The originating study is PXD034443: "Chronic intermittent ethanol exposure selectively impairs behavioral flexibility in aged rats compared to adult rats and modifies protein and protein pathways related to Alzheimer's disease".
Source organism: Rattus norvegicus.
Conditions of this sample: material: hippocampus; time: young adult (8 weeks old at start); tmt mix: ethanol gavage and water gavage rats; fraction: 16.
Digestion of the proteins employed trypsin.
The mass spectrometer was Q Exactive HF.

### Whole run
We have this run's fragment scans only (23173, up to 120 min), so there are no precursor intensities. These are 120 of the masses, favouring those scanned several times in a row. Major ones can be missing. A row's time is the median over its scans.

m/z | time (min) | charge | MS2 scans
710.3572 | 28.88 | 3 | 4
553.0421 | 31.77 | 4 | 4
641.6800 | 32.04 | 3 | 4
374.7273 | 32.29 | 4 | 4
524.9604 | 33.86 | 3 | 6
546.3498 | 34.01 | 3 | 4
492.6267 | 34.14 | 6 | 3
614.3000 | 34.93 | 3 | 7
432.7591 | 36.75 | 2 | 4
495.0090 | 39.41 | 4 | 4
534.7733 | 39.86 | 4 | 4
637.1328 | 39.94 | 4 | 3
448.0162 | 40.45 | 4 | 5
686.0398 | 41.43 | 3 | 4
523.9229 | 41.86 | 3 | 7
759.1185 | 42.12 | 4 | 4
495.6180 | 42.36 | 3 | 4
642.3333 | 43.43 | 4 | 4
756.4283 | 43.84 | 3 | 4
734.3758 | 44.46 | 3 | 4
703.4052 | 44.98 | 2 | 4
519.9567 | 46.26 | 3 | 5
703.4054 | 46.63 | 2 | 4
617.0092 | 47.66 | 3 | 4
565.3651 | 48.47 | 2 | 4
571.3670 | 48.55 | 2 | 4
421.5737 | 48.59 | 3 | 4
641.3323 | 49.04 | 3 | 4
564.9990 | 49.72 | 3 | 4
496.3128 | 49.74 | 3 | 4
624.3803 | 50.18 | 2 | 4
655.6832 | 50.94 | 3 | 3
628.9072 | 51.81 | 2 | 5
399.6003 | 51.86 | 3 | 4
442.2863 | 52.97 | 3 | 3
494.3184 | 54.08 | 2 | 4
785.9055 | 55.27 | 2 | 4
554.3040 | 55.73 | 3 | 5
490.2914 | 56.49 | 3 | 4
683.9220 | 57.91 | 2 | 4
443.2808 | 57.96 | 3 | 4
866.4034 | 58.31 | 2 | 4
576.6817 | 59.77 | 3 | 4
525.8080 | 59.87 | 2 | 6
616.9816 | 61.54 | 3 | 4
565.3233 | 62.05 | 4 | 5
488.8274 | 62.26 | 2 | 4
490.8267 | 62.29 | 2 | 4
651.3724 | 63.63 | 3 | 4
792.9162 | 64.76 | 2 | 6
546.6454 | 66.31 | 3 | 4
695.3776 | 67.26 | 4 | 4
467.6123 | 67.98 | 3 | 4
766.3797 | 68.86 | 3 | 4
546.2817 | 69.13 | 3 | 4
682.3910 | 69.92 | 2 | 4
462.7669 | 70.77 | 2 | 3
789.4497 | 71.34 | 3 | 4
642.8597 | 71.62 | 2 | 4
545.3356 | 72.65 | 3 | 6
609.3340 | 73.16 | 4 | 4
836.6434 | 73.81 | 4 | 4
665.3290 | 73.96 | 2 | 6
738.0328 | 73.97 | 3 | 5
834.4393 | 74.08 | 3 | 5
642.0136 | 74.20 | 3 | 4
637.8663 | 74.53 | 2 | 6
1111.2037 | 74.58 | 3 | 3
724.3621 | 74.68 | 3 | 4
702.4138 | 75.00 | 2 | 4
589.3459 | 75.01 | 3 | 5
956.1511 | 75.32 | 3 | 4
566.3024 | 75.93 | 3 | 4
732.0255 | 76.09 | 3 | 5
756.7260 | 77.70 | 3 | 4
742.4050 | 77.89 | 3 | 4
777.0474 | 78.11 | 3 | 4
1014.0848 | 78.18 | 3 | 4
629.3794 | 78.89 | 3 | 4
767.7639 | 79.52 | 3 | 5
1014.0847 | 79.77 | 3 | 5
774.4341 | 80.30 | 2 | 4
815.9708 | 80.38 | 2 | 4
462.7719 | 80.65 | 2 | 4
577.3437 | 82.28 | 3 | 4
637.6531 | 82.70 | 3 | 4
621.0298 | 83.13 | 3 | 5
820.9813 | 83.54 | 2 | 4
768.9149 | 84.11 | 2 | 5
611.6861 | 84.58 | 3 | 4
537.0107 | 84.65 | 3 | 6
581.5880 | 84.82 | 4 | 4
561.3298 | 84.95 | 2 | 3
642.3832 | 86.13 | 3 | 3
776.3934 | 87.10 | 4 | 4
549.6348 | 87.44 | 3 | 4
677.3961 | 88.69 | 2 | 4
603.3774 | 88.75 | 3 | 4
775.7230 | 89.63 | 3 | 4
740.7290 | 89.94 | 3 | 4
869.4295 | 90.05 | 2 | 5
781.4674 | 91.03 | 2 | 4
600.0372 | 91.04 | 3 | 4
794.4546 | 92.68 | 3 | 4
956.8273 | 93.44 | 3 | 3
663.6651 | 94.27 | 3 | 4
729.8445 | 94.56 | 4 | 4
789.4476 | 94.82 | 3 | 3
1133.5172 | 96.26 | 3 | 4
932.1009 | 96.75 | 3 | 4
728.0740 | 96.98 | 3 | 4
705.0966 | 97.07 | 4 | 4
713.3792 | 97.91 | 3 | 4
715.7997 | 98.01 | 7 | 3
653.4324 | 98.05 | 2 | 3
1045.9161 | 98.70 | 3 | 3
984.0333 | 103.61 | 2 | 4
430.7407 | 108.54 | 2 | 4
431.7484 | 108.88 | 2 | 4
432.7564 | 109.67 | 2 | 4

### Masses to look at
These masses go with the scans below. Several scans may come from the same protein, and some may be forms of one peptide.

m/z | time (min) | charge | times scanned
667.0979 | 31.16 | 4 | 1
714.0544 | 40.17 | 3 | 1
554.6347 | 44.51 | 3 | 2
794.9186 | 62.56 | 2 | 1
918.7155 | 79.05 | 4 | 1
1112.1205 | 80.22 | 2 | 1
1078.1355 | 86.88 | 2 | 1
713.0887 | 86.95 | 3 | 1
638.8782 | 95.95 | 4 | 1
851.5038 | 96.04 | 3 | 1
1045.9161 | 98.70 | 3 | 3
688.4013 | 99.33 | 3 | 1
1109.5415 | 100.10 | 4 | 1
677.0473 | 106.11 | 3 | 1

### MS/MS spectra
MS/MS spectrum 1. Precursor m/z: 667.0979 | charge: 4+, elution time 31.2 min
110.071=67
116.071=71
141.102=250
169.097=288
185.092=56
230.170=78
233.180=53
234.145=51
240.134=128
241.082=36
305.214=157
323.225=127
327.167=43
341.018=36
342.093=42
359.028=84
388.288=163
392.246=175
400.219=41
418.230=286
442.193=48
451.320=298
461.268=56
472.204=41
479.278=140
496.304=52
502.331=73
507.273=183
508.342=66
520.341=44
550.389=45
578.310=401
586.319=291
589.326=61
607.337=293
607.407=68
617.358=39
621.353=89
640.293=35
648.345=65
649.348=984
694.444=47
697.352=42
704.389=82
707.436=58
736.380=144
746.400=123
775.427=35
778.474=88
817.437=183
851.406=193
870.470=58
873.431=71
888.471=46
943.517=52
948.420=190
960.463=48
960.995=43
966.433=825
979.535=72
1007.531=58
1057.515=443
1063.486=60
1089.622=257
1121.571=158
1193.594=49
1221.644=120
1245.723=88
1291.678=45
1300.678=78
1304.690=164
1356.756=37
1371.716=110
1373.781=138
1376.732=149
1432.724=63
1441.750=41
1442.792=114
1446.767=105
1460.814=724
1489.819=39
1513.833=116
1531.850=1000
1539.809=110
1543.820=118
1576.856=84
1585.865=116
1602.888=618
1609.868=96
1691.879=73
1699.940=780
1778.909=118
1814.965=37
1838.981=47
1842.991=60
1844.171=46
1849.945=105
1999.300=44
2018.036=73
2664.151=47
ID: (+304.21)-SSQEDDPAASQRPPSNSGVK(+304.21)
ID confidence: secure
Next best: none found
Identified fragments: {"1531.850": "y12+", "966.433": "b6+", "1699.940": "y14+", "1460.814": "y11+", "1602.888": "y13+", "451.320": "y1+", "607.337": "b3+", "169.097": "internal-PA", "1089.622": "y8+", "141.102": "internal-PA-CO", "851.406": "b5+", "948.420": "b6-H2O+", "392.246": "b1+", "305.214": "tag ion", "736.380": "b4+", "479.278": "b2+", "1373.781": "y10+", "240.134": "internal-PAA", "1513.833": "y12-H2O+", "1585.865": "y13-NH3+", "1442.792": "y11-H2O+", "1245.723": "y9+", "607.407": "y3+", "589.326": "b3-H2O+", "1063.486": "b7+", "185.092": "internal-PS", "461.268": "b2-H2O+", "694.444": "y4+", "550.389": "y2+", "327.167": "internal-PAAS", "1356.756": "y10-NH3+", "1814.965": "y15+"}

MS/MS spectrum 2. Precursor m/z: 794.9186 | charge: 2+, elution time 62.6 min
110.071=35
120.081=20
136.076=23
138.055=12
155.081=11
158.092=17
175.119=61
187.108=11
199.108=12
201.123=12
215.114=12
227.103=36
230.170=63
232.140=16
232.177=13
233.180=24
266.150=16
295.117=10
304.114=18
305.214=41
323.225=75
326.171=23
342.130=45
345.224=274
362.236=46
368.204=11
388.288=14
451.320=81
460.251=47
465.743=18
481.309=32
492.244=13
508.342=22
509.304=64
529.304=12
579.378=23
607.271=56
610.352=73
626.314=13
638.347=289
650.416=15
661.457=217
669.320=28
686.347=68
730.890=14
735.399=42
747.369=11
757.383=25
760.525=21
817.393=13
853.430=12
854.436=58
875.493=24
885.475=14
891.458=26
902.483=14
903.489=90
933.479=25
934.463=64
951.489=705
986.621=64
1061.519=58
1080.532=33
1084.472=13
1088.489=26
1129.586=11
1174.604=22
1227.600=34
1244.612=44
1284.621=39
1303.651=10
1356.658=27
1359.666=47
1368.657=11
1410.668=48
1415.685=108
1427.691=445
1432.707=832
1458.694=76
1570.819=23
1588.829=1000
ID: (+304.21)-GFEPPAPEDLGR
ID confidence: secure
Next best: none found
Identified fragments: {"1588.829": "precursor+", "951.489": "y9+", "638.347": "b3+", "345.224": "y3+", "903.489": "b6+", "610.352": "a3+", "686.347": "y6+", "934.463": "y9-NH3+", "509.304": "b2+", "175.119": "y1+", "854.436": "y8+", "607.271": "internal-PPAPED", "460.251": "y4+", "362.236": "b1+", "342.130": "internal-PED", "1244.612": "b9+", "735.399": "b4+", "305.214": "tag ion", "1227.600": "y11+", "1080.532": "y10+", "481.309": "a2+", "669.320": "y6-NH3+", "933.479": "y9-H2O+", "757.383": "y7+", "875.493": "a6+", "120.081": "imm F", "158.092": "y1-NH3+", "232.140": "y2+", "266.150": "internal-PPA", "885.475": "b6-H2O+", "492.244": "internal-PPAPE", "215.114": "y2-NH3+", "1129.586": "b8+"}

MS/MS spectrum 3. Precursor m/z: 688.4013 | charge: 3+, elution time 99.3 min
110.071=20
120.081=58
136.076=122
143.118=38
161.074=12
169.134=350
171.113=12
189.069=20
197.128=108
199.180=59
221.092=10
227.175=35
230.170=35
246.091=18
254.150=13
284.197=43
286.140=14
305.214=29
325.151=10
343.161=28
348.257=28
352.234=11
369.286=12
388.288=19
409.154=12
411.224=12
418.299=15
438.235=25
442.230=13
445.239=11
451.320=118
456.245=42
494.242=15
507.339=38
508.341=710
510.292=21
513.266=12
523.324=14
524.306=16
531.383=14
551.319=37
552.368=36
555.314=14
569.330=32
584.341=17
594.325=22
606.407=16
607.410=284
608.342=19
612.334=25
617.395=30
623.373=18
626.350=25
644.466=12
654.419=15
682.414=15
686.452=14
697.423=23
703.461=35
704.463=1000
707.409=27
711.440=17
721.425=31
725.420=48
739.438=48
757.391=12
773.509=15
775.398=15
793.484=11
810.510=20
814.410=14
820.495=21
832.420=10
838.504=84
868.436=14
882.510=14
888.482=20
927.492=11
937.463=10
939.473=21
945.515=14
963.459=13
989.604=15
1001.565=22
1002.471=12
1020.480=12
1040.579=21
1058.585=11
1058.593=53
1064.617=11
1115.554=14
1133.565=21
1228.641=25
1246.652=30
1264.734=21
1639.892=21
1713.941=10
ID: ILGLGDLGVYGMGIPVGK(+304.21)
ID confidence: secure
Next best: none found
Identified fragments: {"704.463": "y4+", "508.341": "y2+", "169.134": "internal-PV-CO", "607.410": "y3+", "136.076": "imm Y", "451.320": "y1+", "197.128": "internal-PV", "838.504": "b9+", "199.180": "a2+", "739.438": "b8+", "284.197": "b3+", "143.118": "internal-LG-CO", "551.319": "b6-H2O+", "227.175": "b2+", "569.330": "b6+", "721.425": "b8-H2O+", "1246.652": "b13+", "305.214": "tag ion", "343.161": "internal-GLGD", "1228.641": "b13-H2O+", "1001.565": "b10+", "820.495": "b9-H2O+", "1040.579": "b11-H2O+", "810.510": "a9+", "189.069": "internal-GM", "246.091": "internal-GMG", "711.440": "a8+", "654.419": "a7+", "682.414": "b7+", "686.452": "y4-H2O+", "286.140": "internal-LGD", "254.150": "internal-PVG", "409.154": "internal-YGMG", "161.074": "internal-GM-CO", "171.113": "internal-LG", "1058.585": "b11+", "221.092": "internal-YG"}

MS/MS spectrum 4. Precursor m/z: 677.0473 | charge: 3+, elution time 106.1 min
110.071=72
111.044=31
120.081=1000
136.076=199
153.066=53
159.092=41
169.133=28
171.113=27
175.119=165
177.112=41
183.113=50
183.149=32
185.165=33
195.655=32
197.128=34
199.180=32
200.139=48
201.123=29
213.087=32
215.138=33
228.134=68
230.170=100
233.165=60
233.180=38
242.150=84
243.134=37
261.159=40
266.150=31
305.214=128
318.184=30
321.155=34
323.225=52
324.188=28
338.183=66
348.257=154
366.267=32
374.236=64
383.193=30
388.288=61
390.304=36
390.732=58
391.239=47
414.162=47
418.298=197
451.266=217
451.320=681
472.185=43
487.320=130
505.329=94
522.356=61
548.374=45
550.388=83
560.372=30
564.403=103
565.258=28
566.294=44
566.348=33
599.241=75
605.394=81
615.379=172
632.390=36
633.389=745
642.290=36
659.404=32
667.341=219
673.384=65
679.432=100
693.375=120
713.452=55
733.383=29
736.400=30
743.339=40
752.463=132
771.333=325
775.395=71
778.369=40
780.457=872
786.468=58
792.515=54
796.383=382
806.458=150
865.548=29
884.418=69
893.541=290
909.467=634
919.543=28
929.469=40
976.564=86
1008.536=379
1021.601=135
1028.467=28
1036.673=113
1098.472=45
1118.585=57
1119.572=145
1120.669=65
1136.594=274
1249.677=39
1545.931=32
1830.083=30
ID: (+304.21)-ISQFLQVLETDLYR
ID confidence: secure
Next best: none found
Identified fragments: {"120.081": "imm F", "780.457": "b4+", "633.389": "b3+", "909.467": "y7+", "796.383": "y6+", "1008.536": "y8+", "893.541": "b5+", "1136.594": "y9+", "667.341": "y5+", "451.266": "y3+", "136.076": "imm Y", "418.298": "b1+", "615.379": "b3-H2O+", "175.119": "y1+", "1119.572": "y9-NH3+", "1021.601": "b6+", "752.463": "a4+", "487.320": "b2-H2O+", "305.214": "tag ion", "505.329": "b2+", "242.150": "internal-LQ", "605.394": "a3+", "228.134": "internal-QV", "338.183": "y2+", "1120.669": "b7+", "233.165": "internal-FL-CO", "1118.585": "y9-H2O+", "200.139": "internal-QV-CO", "566.294": "y4+", "261.159": "internal-FL", "778.369": "y6-H2O+", "1249.677": "y10+", "243.134": "internal-LE", "390.304": "a1+", "321.155": "y2-NH3+", "215.138": "internal-LE-CO", "865.548": "a5+"}

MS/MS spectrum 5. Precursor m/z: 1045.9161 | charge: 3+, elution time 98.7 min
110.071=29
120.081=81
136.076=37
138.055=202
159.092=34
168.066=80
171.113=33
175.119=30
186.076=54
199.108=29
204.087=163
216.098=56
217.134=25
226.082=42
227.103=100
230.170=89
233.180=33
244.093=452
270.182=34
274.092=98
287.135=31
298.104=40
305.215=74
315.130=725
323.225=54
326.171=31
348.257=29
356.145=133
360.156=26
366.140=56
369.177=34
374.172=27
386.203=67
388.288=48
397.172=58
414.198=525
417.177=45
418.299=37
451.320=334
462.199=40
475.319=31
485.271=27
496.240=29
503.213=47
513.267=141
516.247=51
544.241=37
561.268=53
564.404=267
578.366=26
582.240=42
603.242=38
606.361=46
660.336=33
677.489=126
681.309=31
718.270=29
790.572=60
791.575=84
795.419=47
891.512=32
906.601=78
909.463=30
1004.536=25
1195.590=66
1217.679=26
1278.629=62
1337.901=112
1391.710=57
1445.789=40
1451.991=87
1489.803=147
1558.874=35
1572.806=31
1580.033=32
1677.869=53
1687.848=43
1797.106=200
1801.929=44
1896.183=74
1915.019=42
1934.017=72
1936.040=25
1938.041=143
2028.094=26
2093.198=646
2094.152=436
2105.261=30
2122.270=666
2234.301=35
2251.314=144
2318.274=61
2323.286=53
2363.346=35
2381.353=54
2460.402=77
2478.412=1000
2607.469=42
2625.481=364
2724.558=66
ID: NEAVVFPEEPEVSEELK(+304.21)DLILK(+304.21)
ID confidence: secure
Next best: none found
Identified fragments: {"315.130": "b3+", "414.198": "b4+", "244.093": "b2+", "451.320": "y1+", "564.404": "y2+", "513.267": "b5+", "356.145": "internal-PEE", "677.489": "y3+", "1337.901": "y6+", "120.081": "imm F", "305.215": "tag ion", "386.203": "a4+", "790.572": "y4+", "397.172": "b4-NH3+", "216.098": "a2+", "503.213": "internal-FPEE", "582.240": "internal-PEEPE", "226.082": "b2-H2O+", "298.104": "b3-NH3+", "270.182": "internal-AVV", "660.336": "b6+", "1580.033": "y8+", "681.309": "internal-PEEPEV", "287.135": "a3+", "326.171": "internal-PEV", "496.240": "b5-NH3+", "485.271": "a5+", "374.172": "internal-FPE"}

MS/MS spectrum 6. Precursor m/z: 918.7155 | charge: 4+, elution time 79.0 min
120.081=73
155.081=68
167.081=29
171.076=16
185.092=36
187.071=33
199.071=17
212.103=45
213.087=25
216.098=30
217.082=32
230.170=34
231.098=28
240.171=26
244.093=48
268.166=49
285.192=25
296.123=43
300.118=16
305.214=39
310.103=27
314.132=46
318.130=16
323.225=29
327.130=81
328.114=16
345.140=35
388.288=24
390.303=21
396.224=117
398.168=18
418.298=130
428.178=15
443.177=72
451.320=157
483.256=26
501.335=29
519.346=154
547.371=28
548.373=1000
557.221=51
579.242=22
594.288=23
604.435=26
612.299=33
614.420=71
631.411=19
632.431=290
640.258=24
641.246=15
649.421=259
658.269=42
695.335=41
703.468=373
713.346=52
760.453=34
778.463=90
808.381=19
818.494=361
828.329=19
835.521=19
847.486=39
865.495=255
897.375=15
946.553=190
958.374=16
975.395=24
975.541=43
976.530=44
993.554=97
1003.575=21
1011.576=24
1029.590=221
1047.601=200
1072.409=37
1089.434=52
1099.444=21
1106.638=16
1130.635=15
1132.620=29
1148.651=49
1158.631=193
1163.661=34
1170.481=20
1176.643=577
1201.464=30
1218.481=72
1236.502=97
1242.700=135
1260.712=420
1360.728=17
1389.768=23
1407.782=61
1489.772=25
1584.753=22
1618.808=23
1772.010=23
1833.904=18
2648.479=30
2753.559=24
ID: (+304.21)-ITIADQTEPSEENTSTENFPGLQSETPK(+304.21)
ID confidence: secure
Next best: none found
Identified fragments: {"548.373": "y2+", "1176.643": "b8+", "1260.712": "y9+", "703.468": "b4+", "818.494": "b5+", "632.431": "b3+", "649.421": "y3+", "865.495": "y5+", "1029.590": "b7-H2O+", "1047.601": "b7+", "1158.631": "b8-H2O+", "946.553": "b6+", "451.320": "y1+", "519.346": "b2+", "1242.700": "y9-H2O+", "418.298": "b1+", "396.224": "internal-PGLQ", "993.554": "y6+", "778.463": "y4+", "327.130": "internal-DQT-H2O", "120.081": "imm F", "443.177": "internal-EPSE", "614.420": "b3-H2O+", "155.081": "internal-PG", "1407.782": "y10+", "557.221": "internal-PSEEN", "1148.651": "a8+", "268.166": "internal-PGL", "244.093": "internal-DQ", "976.530": "y6-NH3+", "975.541": "y6-H2O+", "658.269": "internal-PSEENT", "847.486": "y5-H2O+", "305.214": "tag ion", "185.092": "internal-PS", "345.140": "internal-DQT", "1163.661": "y8+", "760.453": "y4-H2O+", "612.299": "internal-PGLQSE", "187.071": "internal-AD", "217.082": "internal-SE", "216.098": "internal-NT", "501.335": "b2-H2O+", "167.081": "internal-PS-H2O", "231.098": "internal-TE", "483.256": "internal-PGLQS", "604.435": "a3+", "1489.772": "b11+", "213.087": "internal-TE-H2O", "1389.768": "y10-H2O+", "1618.808": "b12+", "390.303": "a1+", "631.411": "y3-H2O+", "1833.904": "b14+", "1360.728": "b10+", "199.071": "internal-SE-H2O", "1106.638": "y7+", "300.118": "internal-STE-H2O", "318.130": "internal-STE"}

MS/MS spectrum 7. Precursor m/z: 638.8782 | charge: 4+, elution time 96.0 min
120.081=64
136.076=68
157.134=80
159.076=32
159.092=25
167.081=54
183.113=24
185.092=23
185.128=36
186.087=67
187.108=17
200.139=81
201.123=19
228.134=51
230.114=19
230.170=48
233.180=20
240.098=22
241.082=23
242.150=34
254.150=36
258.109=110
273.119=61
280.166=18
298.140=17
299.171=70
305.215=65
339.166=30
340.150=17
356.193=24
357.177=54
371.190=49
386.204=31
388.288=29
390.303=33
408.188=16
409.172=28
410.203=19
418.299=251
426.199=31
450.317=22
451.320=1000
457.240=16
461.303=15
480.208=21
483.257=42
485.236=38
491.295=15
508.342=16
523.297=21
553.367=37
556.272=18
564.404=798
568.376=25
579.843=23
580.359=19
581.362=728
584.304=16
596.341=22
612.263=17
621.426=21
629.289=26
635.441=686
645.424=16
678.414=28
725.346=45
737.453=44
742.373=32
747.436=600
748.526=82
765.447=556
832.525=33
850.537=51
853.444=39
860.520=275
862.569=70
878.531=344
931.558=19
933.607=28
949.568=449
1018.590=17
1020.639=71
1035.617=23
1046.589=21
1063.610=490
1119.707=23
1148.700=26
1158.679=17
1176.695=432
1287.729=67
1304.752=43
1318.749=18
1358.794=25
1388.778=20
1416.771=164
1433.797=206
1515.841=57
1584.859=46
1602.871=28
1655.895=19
ID: (+304.21)-LYPSLANIQEVSANIAIK(+304.21)
ID confidence: secure
Next best: none found
Identified fragments: {"451.320": "y1+", "564.404": "y2+", "581.362": "b2+", "635.441": "y3+", "747.436": "b4-H2O+", "765.447": "b4+", "1063.610": "b7+", "949.568": "b6+", "1176.695": "b8+", "878.531": "b5+", "860.520": "b5-H2O+", "418.299": "b1+", "1433.797": "b10+", "1416.771": "b10-NH3+", "258.109": "internal-QE", "748.526": "y4+", "200.139": "internal-NI-CO", "157.134": "internal-LA-CO", "1020.639": "y7+", "299.171": "internal-LAN", "862.569": "y5+", "136.076": "imm Y", "186.087": "internal-AN", "1287.729": "b9-NH3+", "305.215": "tag ion", "273.119": "internal-SAN", "1515.841": "b11-NH3+", "357.177": "internal-QEV", "167.081": "internal-PS-H2O", "850.537": "a5+", "228.134": "internal-NI", "371.190": "internal-IQE", "737.453": "a4+", "1304.752": "b9+", "483.257": "internal-PSLAN", "485.236": "internal-NIQE", "553.367": "a2+", "185.128": "internal-LA", "242.150": "internal-IQ", "390.303": "a1+", "159.076": "internal-SA", "386.204": "internal-SLAN", "339.166": "internal-QEV-H2O", "678.414": "b3+", "1602.871": "b12-NH3+", "933.607": "y6+", "1148.700": "a8+", "1358.794": "y10-H2O+", "356.193": "internal-NIQ", "183.113": "internal-SL-H2O", "1119.707": "y8+", "1035.617": "a7+", "185.092": "internal-PS", "596.341": "internal-PSLANI", "240.098": "internal-QE-H2O", "1046.589": "b7-NH3+", "201.123": "internal-SL", "931.558": "b6-H2O+", "230.114": "internal-QE-CO", "187.108": "internal-VS", "1158.679": "b8-H2O+"}

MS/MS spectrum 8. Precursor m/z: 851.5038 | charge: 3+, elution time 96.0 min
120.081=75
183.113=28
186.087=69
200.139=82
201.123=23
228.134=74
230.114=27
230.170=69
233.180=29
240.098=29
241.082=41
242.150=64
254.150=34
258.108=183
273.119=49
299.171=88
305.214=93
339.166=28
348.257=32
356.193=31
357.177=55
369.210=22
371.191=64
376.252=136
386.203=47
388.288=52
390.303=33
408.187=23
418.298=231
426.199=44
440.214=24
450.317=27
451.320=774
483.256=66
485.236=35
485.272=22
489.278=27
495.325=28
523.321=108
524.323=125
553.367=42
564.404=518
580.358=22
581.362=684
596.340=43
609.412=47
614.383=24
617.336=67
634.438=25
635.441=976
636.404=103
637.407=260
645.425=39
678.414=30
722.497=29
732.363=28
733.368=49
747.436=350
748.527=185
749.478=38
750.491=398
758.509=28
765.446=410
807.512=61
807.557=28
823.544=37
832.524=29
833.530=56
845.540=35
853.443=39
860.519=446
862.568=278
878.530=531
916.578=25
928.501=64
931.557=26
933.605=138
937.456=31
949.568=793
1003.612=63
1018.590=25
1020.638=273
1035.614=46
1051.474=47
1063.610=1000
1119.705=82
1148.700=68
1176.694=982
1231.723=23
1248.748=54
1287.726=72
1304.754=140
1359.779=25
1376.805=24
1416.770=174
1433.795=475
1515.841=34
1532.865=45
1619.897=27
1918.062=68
Same neutral mass as scan 7, at another charge and at about the same time. The peaks in common include scan 7's y1+, y2+, y3+, y4+, y5+, y6+, y7+ and y8+.
ID: (+304.21)-LYPSLANIQEVSANIAIK(+304.21)
ID confidence: secure
Next best: none found
Identified fragments: {"1063.610": "b7+", "1176.694": "b8+", "635.441": "y3+", "949.568": "b6+", "451.320": "y1+", "581.362": "b2+", "878.530": "b5+", "564.404": "y2+", "1433.795": "b10+", "860.519": "b5-H2O+", "765.446": "b4+", "747.436": "b4-H2O+", "862.568": "y5+", "1020.638": "y7+", "418.298": "b1+", "748.527": "y4+", "258.108": "internal-QE", "1416.770": "b10-NH3+", "1304.754": "b9+", "933.605": "y6+", "305.214": "tag ion", "299.171": "internal-LAN", "1119.705": "y8+", "200.139": "internal-NI-CO", "228.134": "internal-NI", "1287.726": "b9-NH3+", "186.087": "internal-AN", "1148.700": "a8+", "1918.062": "b15+", "483.256": "internal-PSLAN", "371.191": "internal-IQE", "242.150": "internal-IQ", "1003.612": "y7-NH3+", "357.177": "internal-QEV", "1248.748": "y9+", "273.119": "internal-SAN", "386.203": "internal-SLAN", "1035.614": "a7+", "1532.865": "b11+", "596.340": "internal-PSLANI", "553.367": "a2+", "485.236": "internal-NIQE", "845.540": "y5-NH3+", "1515.841": "b11-NH3+", "390.303": "a1+", "356.193": "internal-NIQ", "678.414": "b3+", "240.098": "internal-QE-H2O", "183.113": "internal-SL-H2O", "339.166": "internal-QEV-H2O", "230.114": "internal-QE-CO", "1619.897": "b12+", "931.557": "b6-H2O+", "1359.779": "y10-NH3+", "916.578": "y6-NH3+", "1376.805": "y10+", "201.123": "internal-SL", "1231.723": "y9-NH3+", "369.210": "internal-PSLA"}

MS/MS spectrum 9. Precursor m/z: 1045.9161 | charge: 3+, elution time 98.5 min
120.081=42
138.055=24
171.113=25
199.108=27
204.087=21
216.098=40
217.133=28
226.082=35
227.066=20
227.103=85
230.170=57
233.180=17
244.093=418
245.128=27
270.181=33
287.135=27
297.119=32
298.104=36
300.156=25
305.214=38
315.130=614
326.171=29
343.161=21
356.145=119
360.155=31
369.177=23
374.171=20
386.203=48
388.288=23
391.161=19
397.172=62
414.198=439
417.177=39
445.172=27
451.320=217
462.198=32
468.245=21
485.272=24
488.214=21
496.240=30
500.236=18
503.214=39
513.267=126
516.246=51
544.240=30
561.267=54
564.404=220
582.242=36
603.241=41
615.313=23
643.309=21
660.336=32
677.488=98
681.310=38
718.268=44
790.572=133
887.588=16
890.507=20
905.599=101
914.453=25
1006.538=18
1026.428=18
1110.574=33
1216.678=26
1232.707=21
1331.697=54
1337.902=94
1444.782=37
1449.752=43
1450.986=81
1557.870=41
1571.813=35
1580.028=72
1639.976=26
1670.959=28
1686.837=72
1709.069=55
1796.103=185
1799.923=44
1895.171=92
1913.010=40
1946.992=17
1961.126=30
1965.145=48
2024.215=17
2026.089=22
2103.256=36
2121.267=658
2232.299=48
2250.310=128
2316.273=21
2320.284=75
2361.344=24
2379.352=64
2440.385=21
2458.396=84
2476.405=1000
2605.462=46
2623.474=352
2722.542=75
The same precursor as scan 5 and at about the same time. Shared peaks include scan 5's b5+, b6+, y1+, y2+, y3+, y4+, y6+ and y8+.
ID: NEAVVFPEEPEVSEELK(+304.21)DLILK(+304.21)
ID confidence: secure
Next best: none found
Identified fragments: {"2476.405": "y16+", "2121.267": "y13+", "315.130": "b3+", "414.198": "b4+", "244.093": "b2+", "2623.474": "y17+", "564.404": "y2+", "451.320": "y1+", "1796.103": "y10+", "790.572": "y4+", "2250.310": "y14+", "513.267": "b5+", "356.145": "internal-PEE", "905.599": "y5+", "677.488": "y3+", "1337.902": "y6+", "1895.171": "y11+", "227.103": "internal-PE", "2458.396": "y16-H2O+", "1450.986": "y7+", "2722.542": "y18+", "1580.028": "y8+", "2379.352": "y15+", "397.172": "b4-NH3+", "1709.069": "y9+", "2232.299": "y14-H2O+", "386.203": "a4+", "2605.462": "y17-H2O+", "120.081": "imm F", "216.098": "a2+", "503.214": "internal-FPEE", "681.310": "internal-PEEPEV", "305.214": "tag ion", "298.104": "b3-NH3+", "582.242": "internal-PEEPE", "2103.256": "y13-H2O+", "226.082": "b2-H2O+", "270.181": "internal-AVV", "297.119": "b3-H2O+", "660.336": "b6+", "496.240": "b5-NH3+", "326.171": "internal-PEV", "217.133": "internal-FP-CO", "245.128": "internal-FP", "199.108": "internal-PE-CO", "287.135": "a3+", "300.156": "internal-EAV", "171.113": "internal-AV", "485.272": "a5+", "2361.344": "y15-H2O+", "643.309": "b6-NH3+", "227.066": "b2-NH3+", "374.171": "internal-FPE", "2024.215": "y12+", "887.588": "y5-H2O+"}

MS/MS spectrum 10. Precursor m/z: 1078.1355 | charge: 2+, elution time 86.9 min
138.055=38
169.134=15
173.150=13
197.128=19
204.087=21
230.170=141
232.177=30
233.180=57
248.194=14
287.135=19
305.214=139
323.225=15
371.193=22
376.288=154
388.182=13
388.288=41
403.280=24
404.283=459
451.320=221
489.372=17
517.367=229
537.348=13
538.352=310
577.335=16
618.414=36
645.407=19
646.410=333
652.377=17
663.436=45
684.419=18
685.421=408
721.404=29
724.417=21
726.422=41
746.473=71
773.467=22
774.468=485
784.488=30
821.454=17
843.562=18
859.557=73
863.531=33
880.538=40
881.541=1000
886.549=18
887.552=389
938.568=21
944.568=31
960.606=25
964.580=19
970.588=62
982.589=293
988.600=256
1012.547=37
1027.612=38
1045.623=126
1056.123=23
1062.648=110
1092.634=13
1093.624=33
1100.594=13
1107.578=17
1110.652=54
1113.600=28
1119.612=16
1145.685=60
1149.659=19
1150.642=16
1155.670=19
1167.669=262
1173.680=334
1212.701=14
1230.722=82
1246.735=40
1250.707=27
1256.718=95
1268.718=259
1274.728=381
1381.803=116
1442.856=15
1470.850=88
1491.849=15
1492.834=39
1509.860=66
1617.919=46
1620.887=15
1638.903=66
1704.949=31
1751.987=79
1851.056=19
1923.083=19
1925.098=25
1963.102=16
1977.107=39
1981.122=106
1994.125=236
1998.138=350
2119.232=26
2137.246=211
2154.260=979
ID: (+304.21)-VLEQLTGQTPVFSK(+304.21)
ID confidence: secure
Next best: none found
Identified fragments: {"881.541": "y5+", "774.468": "b4+", "404.283": "b1+", "685.421": "y3+", "887.552": "b5+", "1274.728": "b9+", "1173.680": "b8+", "646.410": "b3+", "538.352": "y2+", "982.589": "y6+", "1167.669": "y8+", "1268.718": "y9+", "988.600": "b6+", "517.367": "b2+", "451.320": "y1+", "376.288": "a1+", "305.214": "tag ion", "1045.623": "b7+", "1381.803": "y10+", "1256.718": "b9-H2O+", "1470.850": "b11+", "1751.987": "y13+", "859.557": "a5+", "746.473": "a4+", "1638.903": "y12+", "1509.860": "y11+", "970.588": "b6-H2O+", "1145.685": "a8+", "1110.652": "y7+", "1617.919": "b12+", "1246.735": "a9+", "1492.834": "y11-NH3+", "1027.612": "b7-H2O+", "618.414": "a3+", "863.531": "y5-H2O+", "1093.624": "y7-NH3+", "1704.949": "b13+", "784.488": "y4+", "1250.707": "y9-H2O+", "960.606": "a6+", "371.193": "internal-LEQ", "197.128": "internal-PV", "1155.670": "b8-H2O+", "1149.659": "y8-H2O+", "964.580": "y6-H2O+", "287.135": "internal-TGQ", "489.372": "a2+", "1150.642": "y8-NH3+", "1442.856": "a11+", "1491.849": "y11-H2O+", "169.134": "internal-PV-CO", "1620.887": "y12-H2O+", "1092.634": "y7-H2O+", "388.182": "internal-TGQT"}

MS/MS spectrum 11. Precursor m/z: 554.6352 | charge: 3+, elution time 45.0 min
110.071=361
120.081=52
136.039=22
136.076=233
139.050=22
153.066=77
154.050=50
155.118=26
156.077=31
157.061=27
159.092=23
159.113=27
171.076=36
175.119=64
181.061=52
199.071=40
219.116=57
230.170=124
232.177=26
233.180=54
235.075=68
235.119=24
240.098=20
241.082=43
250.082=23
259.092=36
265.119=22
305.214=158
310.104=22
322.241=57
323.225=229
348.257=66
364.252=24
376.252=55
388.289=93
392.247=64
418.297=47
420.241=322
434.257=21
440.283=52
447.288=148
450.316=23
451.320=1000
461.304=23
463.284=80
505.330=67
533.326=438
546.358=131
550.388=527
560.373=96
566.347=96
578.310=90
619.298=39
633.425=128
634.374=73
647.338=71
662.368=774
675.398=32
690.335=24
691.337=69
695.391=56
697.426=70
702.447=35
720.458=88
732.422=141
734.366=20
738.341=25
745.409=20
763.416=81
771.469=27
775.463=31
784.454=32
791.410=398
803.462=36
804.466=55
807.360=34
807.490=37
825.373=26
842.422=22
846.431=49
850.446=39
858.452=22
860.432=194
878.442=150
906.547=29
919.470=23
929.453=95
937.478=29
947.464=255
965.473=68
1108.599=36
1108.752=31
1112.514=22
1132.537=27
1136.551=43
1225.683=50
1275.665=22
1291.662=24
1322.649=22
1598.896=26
ID: (+304.21)-DIEESSM(+15.99)VK(+304.21)
ID confidence: secure
Next best: none found
Identified fragments: {"451.320": "y1+", "662.368": "b3+", "550.388": "y2+", "533.326": "b2+", "791.410": "b4+", "420.241": "b1+", "947.464": "b6-H2O+", "860.432": "b5-H2O+", "305.214": "tag ion", "878.442": "b5+", "633.425": "y3-CH4SO+", "720.458": "y4-CH4SO+", "763.416": "a4+", "634.374": "a3+", "697.426": "y3+", "235.075": "internal-SM(+15.99)", "965.473": "b6+", "505.330": "a2+", "392.247": "a1+", "241.082": "internal-EE-H2O", "850.446": "a5+", "807.490": "y5-CH4SO+", "259.092": "internal-EE", "784.454": "y4+", "937.478": "a6+", "1112.514": "b7+"}

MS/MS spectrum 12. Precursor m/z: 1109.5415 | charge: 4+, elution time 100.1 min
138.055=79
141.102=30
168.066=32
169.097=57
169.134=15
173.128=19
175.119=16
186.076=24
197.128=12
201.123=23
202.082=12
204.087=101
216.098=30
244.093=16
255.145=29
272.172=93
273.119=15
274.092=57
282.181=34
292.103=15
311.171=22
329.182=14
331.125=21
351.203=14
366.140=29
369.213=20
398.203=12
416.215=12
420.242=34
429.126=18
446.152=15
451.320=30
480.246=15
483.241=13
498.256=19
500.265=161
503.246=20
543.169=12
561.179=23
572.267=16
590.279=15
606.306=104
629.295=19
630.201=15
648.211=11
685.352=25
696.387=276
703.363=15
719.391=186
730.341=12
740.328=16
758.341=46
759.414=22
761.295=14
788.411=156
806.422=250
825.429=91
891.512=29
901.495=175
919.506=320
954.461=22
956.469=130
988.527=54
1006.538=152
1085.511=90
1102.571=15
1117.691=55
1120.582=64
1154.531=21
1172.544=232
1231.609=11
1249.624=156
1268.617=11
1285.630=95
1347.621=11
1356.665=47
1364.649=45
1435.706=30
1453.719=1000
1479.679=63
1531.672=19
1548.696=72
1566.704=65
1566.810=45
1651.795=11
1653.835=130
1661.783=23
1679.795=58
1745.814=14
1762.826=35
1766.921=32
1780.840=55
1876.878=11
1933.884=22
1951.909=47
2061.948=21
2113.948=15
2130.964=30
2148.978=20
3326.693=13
ID: (+304.21)-DGELSISNEDDSLTNGQSLSSSQLSLPALSEMEPVPMPR
ID confidence: secure
Next best: none found
Identified fragments: {"1453.719": "y13+", "919.506": "b6+", "696.387": "y6+", "806.422": "b5+", "1172.544": "y10+", "719.391": "b4+", "901.495": "b6-H2O+", "500.265": "y4+", "788.411": "b5-H2O+", "1249.624": "b9+", "1006.538": "b7+", "1653.835": "y15+", "956.469": "y8+", "606.306": "b3+", "1285.630": "y11+", "272.172": "y2+", "825.429": "y7+", "1085.511": "y9+", "1548.696": "b12-H2O+", "1566.704": "b12+", "1120.582": "b8+", "1479.679": "b11+", "1679.795": "b13+", "169.097": "internal-PA", "1780.840": "b14+", "988.527": "b7-H2O+", "1951.909": "b16+", "1356.665": "y12+", "1566.810": "y14+", "1364.649": "b10+", "1762.826": "b14-H2O+", "420.242": "b1+", "282.181": "internal-LPA", "1766.921": "y16+", "1435.706": "y13-H2O+", "216.098": "internal-TN", "141.102": "internal-PA-CO", "891.512": "a6+", "255.145": "y2-NH3+", "1661.783": "b13-H2O+", "201.123": "internal-LS", "1933.884": "b16-H2O+", "311.171": "internal-LTN-H2O", "2061.948": "b17-H2O+", "1154.531": "y10-H2O+", "331.125": "internal-SNE", "2148.978": "b18-H2O+", "369.213": "internal-SLPA", "498.256": "internal-PALSE", "629.295": "internal-PALSEM", "173.128": "internal-LS-CO", "244.093": "internal-NE", "175.119": "y1+", "169.134": "internal-PV-CO", "273.119": "internal-TNG", "446.152": "internal-SNED", "1102.571": "b8-H2O+", "329.182": "internal-LTN", "483.241": "y4-NH3+", "202.082": "internal-SN", "416.215": "internal-SLTN", "197.128": "internal-PV", "1231.609": "b9-H2O+", "1876.878": "b15-H2O+", "1347.621": "b10-NH3+", "1651.795": "a13+"}

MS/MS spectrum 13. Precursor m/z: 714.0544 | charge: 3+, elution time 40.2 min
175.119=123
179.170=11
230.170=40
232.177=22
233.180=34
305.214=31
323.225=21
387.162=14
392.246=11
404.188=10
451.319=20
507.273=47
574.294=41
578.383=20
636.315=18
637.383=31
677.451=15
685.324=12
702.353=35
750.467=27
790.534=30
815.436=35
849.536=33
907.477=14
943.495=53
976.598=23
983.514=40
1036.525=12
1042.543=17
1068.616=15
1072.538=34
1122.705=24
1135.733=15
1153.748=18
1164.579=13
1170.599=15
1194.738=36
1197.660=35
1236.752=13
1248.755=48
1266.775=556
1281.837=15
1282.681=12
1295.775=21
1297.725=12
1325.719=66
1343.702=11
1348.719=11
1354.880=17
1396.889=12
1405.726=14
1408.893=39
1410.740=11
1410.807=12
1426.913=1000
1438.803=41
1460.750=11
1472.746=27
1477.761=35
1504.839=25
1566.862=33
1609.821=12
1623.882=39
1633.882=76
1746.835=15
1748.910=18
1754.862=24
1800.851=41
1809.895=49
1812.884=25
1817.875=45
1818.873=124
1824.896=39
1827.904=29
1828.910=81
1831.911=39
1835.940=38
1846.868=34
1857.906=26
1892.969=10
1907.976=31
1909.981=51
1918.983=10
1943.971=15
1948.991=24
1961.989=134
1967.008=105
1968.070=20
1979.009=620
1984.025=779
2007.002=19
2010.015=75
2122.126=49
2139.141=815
ID: (+304.21)-SN(+0.98)EK(+304.21)EQLQGLNDR
ID confidence: probable
Next best: none found
Identified fragments: {"175.119": "y1+", "1633.882": "y11+", "1325.719": "b6+", "943.495": "y8+", "507.273": "b2+", "574.294": "y5+", "1438.803": "b7+", "983.514": "b12++", "1623.882": "b9+", "815.436": "y7+", "702.353": "y6+", "1197.660": "b5+", "1072.538": "y9+", "1566.862": "b8+", "305.214": "tag ion", "1504.839": "y10+", "636.315": "b3+", "1748.910": "y12+", "1068.616": "b4+", "387.162": "y3-NH3+", "1297.725": "a6+", "1410.807": "a7+", "685.324": "y6-NH3+", "392.246": "b1+", "404.188": "y3+"}

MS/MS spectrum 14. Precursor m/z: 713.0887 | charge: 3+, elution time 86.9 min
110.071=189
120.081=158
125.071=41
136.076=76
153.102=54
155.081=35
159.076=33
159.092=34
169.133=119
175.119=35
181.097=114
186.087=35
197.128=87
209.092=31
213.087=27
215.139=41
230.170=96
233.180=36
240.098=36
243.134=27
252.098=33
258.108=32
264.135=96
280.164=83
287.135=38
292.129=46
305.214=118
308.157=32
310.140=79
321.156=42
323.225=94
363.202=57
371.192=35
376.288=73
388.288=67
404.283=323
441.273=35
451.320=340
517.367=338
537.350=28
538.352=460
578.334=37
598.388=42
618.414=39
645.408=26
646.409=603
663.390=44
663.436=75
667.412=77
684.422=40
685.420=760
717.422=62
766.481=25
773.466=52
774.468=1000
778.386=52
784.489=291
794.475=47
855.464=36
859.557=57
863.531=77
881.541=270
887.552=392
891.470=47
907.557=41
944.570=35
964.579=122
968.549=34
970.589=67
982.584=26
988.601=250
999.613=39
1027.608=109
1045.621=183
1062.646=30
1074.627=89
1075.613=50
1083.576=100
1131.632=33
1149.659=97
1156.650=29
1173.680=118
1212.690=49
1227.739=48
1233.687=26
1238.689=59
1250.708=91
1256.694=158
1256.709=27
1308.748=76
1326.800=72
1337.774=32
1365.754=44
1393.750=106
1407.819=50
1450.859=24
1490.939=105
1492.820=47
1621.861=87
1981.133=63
ID: no reliable match

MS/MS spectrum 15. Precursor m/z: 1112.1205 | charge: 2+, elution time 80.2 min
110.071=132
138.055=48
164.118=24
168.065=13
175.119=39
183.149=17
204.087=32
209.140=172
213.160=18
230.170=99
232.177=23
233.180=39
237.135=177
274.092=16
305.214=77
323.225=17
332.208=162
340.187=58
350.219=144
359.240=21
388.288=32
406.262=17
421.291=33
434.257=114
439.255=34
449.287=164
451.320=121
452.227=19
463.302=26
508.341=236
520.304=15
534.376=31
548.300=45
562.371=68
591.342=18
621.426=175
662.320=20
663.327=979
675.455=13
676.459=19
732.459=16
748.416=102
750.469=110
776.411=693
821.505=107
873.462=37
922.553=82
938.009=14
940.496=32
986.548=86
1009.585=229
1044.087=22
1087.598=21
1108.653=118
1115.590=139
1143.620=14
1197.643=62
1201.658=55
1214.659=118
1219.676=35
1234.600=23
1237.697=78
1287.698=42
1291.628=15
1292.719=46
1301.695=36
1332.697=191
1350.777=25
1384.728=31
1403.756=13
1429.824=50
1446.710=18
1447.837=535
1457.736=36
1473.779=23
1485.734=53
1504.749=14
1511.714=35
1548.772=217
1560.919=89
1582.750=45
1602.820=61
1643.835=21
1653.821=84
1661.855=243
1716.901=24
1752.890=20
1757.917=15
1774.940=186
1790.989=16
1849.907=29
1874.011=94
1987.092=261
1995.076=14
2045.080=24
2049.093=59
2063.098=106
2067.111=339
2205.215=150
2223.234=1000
ID: (+304.21)-ENDIPLEVSTAELGK(+304.21)
ID confidence: secure
Next best: none found
Identified fragments: {"2223.234": "precursor+", "663.327": "b3+", "776.411": "b4+", "1447.837": "y11+", "508.341": "y2+", "1009.585": "y7+", "621.426": "y3+", "1115.590": "b7+", "451.320": "y1+", "1108.653": "y8+", "1214.659": "b8+", "434.257": "b1+", "750.469": "y4+", "821.505": "y5+", "748.416": "a4+", "1560.919": "y12+", "986.548": "b6+", "922.553": "y6+", "1237.697": "y9+", "305.214": "tag ion", "1197.643": "b8-NH3+", "1602.820": "b12+", "340.187": "internal-PLE", "1429.824": "y11-H2O+", "548.300": "b2+", "873.462": "b5+", "1301.695": "b9+", "1219.676": "y9-H2O+", "439.255": "internal-DIPL", "1384.728": "b10-H2O+", "1350.777": "y10+", "1473.779": "b11+", "1087.598": "a7+", "406.262": "a1+", "732.459": "y4-H2O+", "520.304": "a2+"}

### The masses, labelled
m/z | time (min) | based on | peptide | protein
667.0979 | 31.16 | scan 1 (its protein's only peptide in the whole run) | (+304.21)-SSQEDDPAASQRPPSNSGVK(+304.21) | Tcf20 (rests on one peptide)
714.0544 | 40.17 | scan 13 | (+304.21)-SN(+0.98)EK(+304.21)EQLQGLNDR | Nefm
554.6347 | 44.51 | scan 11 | (+304.21)-DIEESSM(+15.99)VK(+304.21) | Nefm
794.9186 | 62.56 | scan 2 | (+304.21)-GFEPPAPEDLGR | Polr2m
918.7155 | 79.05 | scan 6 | (+304.21)-ITIADQTEPSEENTSTENFPGLQSETPK(+304.21) | Polr2m
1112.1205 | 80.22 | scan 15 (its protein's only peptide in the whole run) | (+304.21)-ENDIPLEVSTAELGK(+304.21) | Fgd4 (rests on one peptide)
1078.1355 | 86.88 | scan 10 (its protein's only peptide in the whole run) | (+304.21)-VLEQLTGQTPVFSK(+304.21) | Rpl11 (rests on one peptide)
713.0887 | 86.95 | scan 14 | not assigned | -
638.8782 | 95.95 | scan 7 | (+304.21)-LYPSLANIQEVSANIAIK(+304.21) | Me2
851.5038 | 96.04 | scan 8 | (+304.21)-LYPSLANIQEVSANIAIK(+304.21) | Me2
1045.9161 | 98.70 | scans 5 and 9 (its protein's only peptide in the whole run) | NEAVVFPEEPEVSEELK(+304.21)DLILK(+304.21) | Camkk1 (rests on one peptide)
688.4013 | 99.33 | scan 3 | ILGLGDLGVYGMGIPVGK(+304.21) | Me2
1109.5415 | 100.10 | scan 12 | (+304.21)-DGELSISNEDDSLTNGQSLSSSQLSLPALSEMEPVPMPR | Phactr1
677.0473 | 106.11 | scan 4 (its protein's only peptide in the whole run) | (+304.21)-ISQFLQVLETDLYR | Cog8 (rests on one peptide)

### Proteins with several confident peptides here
- Scans 2 and 6: 2 peptides of DNA-directed RNA polymerase II subunit GRINL1A (Polr2m, Q91XQ4). These scans cover residues 7-18 and 196-223 of its 364 residues.
- Scans 3, 7 and 8: 2 peptides of Malic enzyme (Me2, A0A0G2K502). These scans cover residues 180-197 and 526-543 of its 598 residues.
- Scans 11 and 13: 2 peptides of Neurofilament medium polypeptide (Nefm, P12839). These scans cover residues 98-110 and 208-216 of its 846 residues.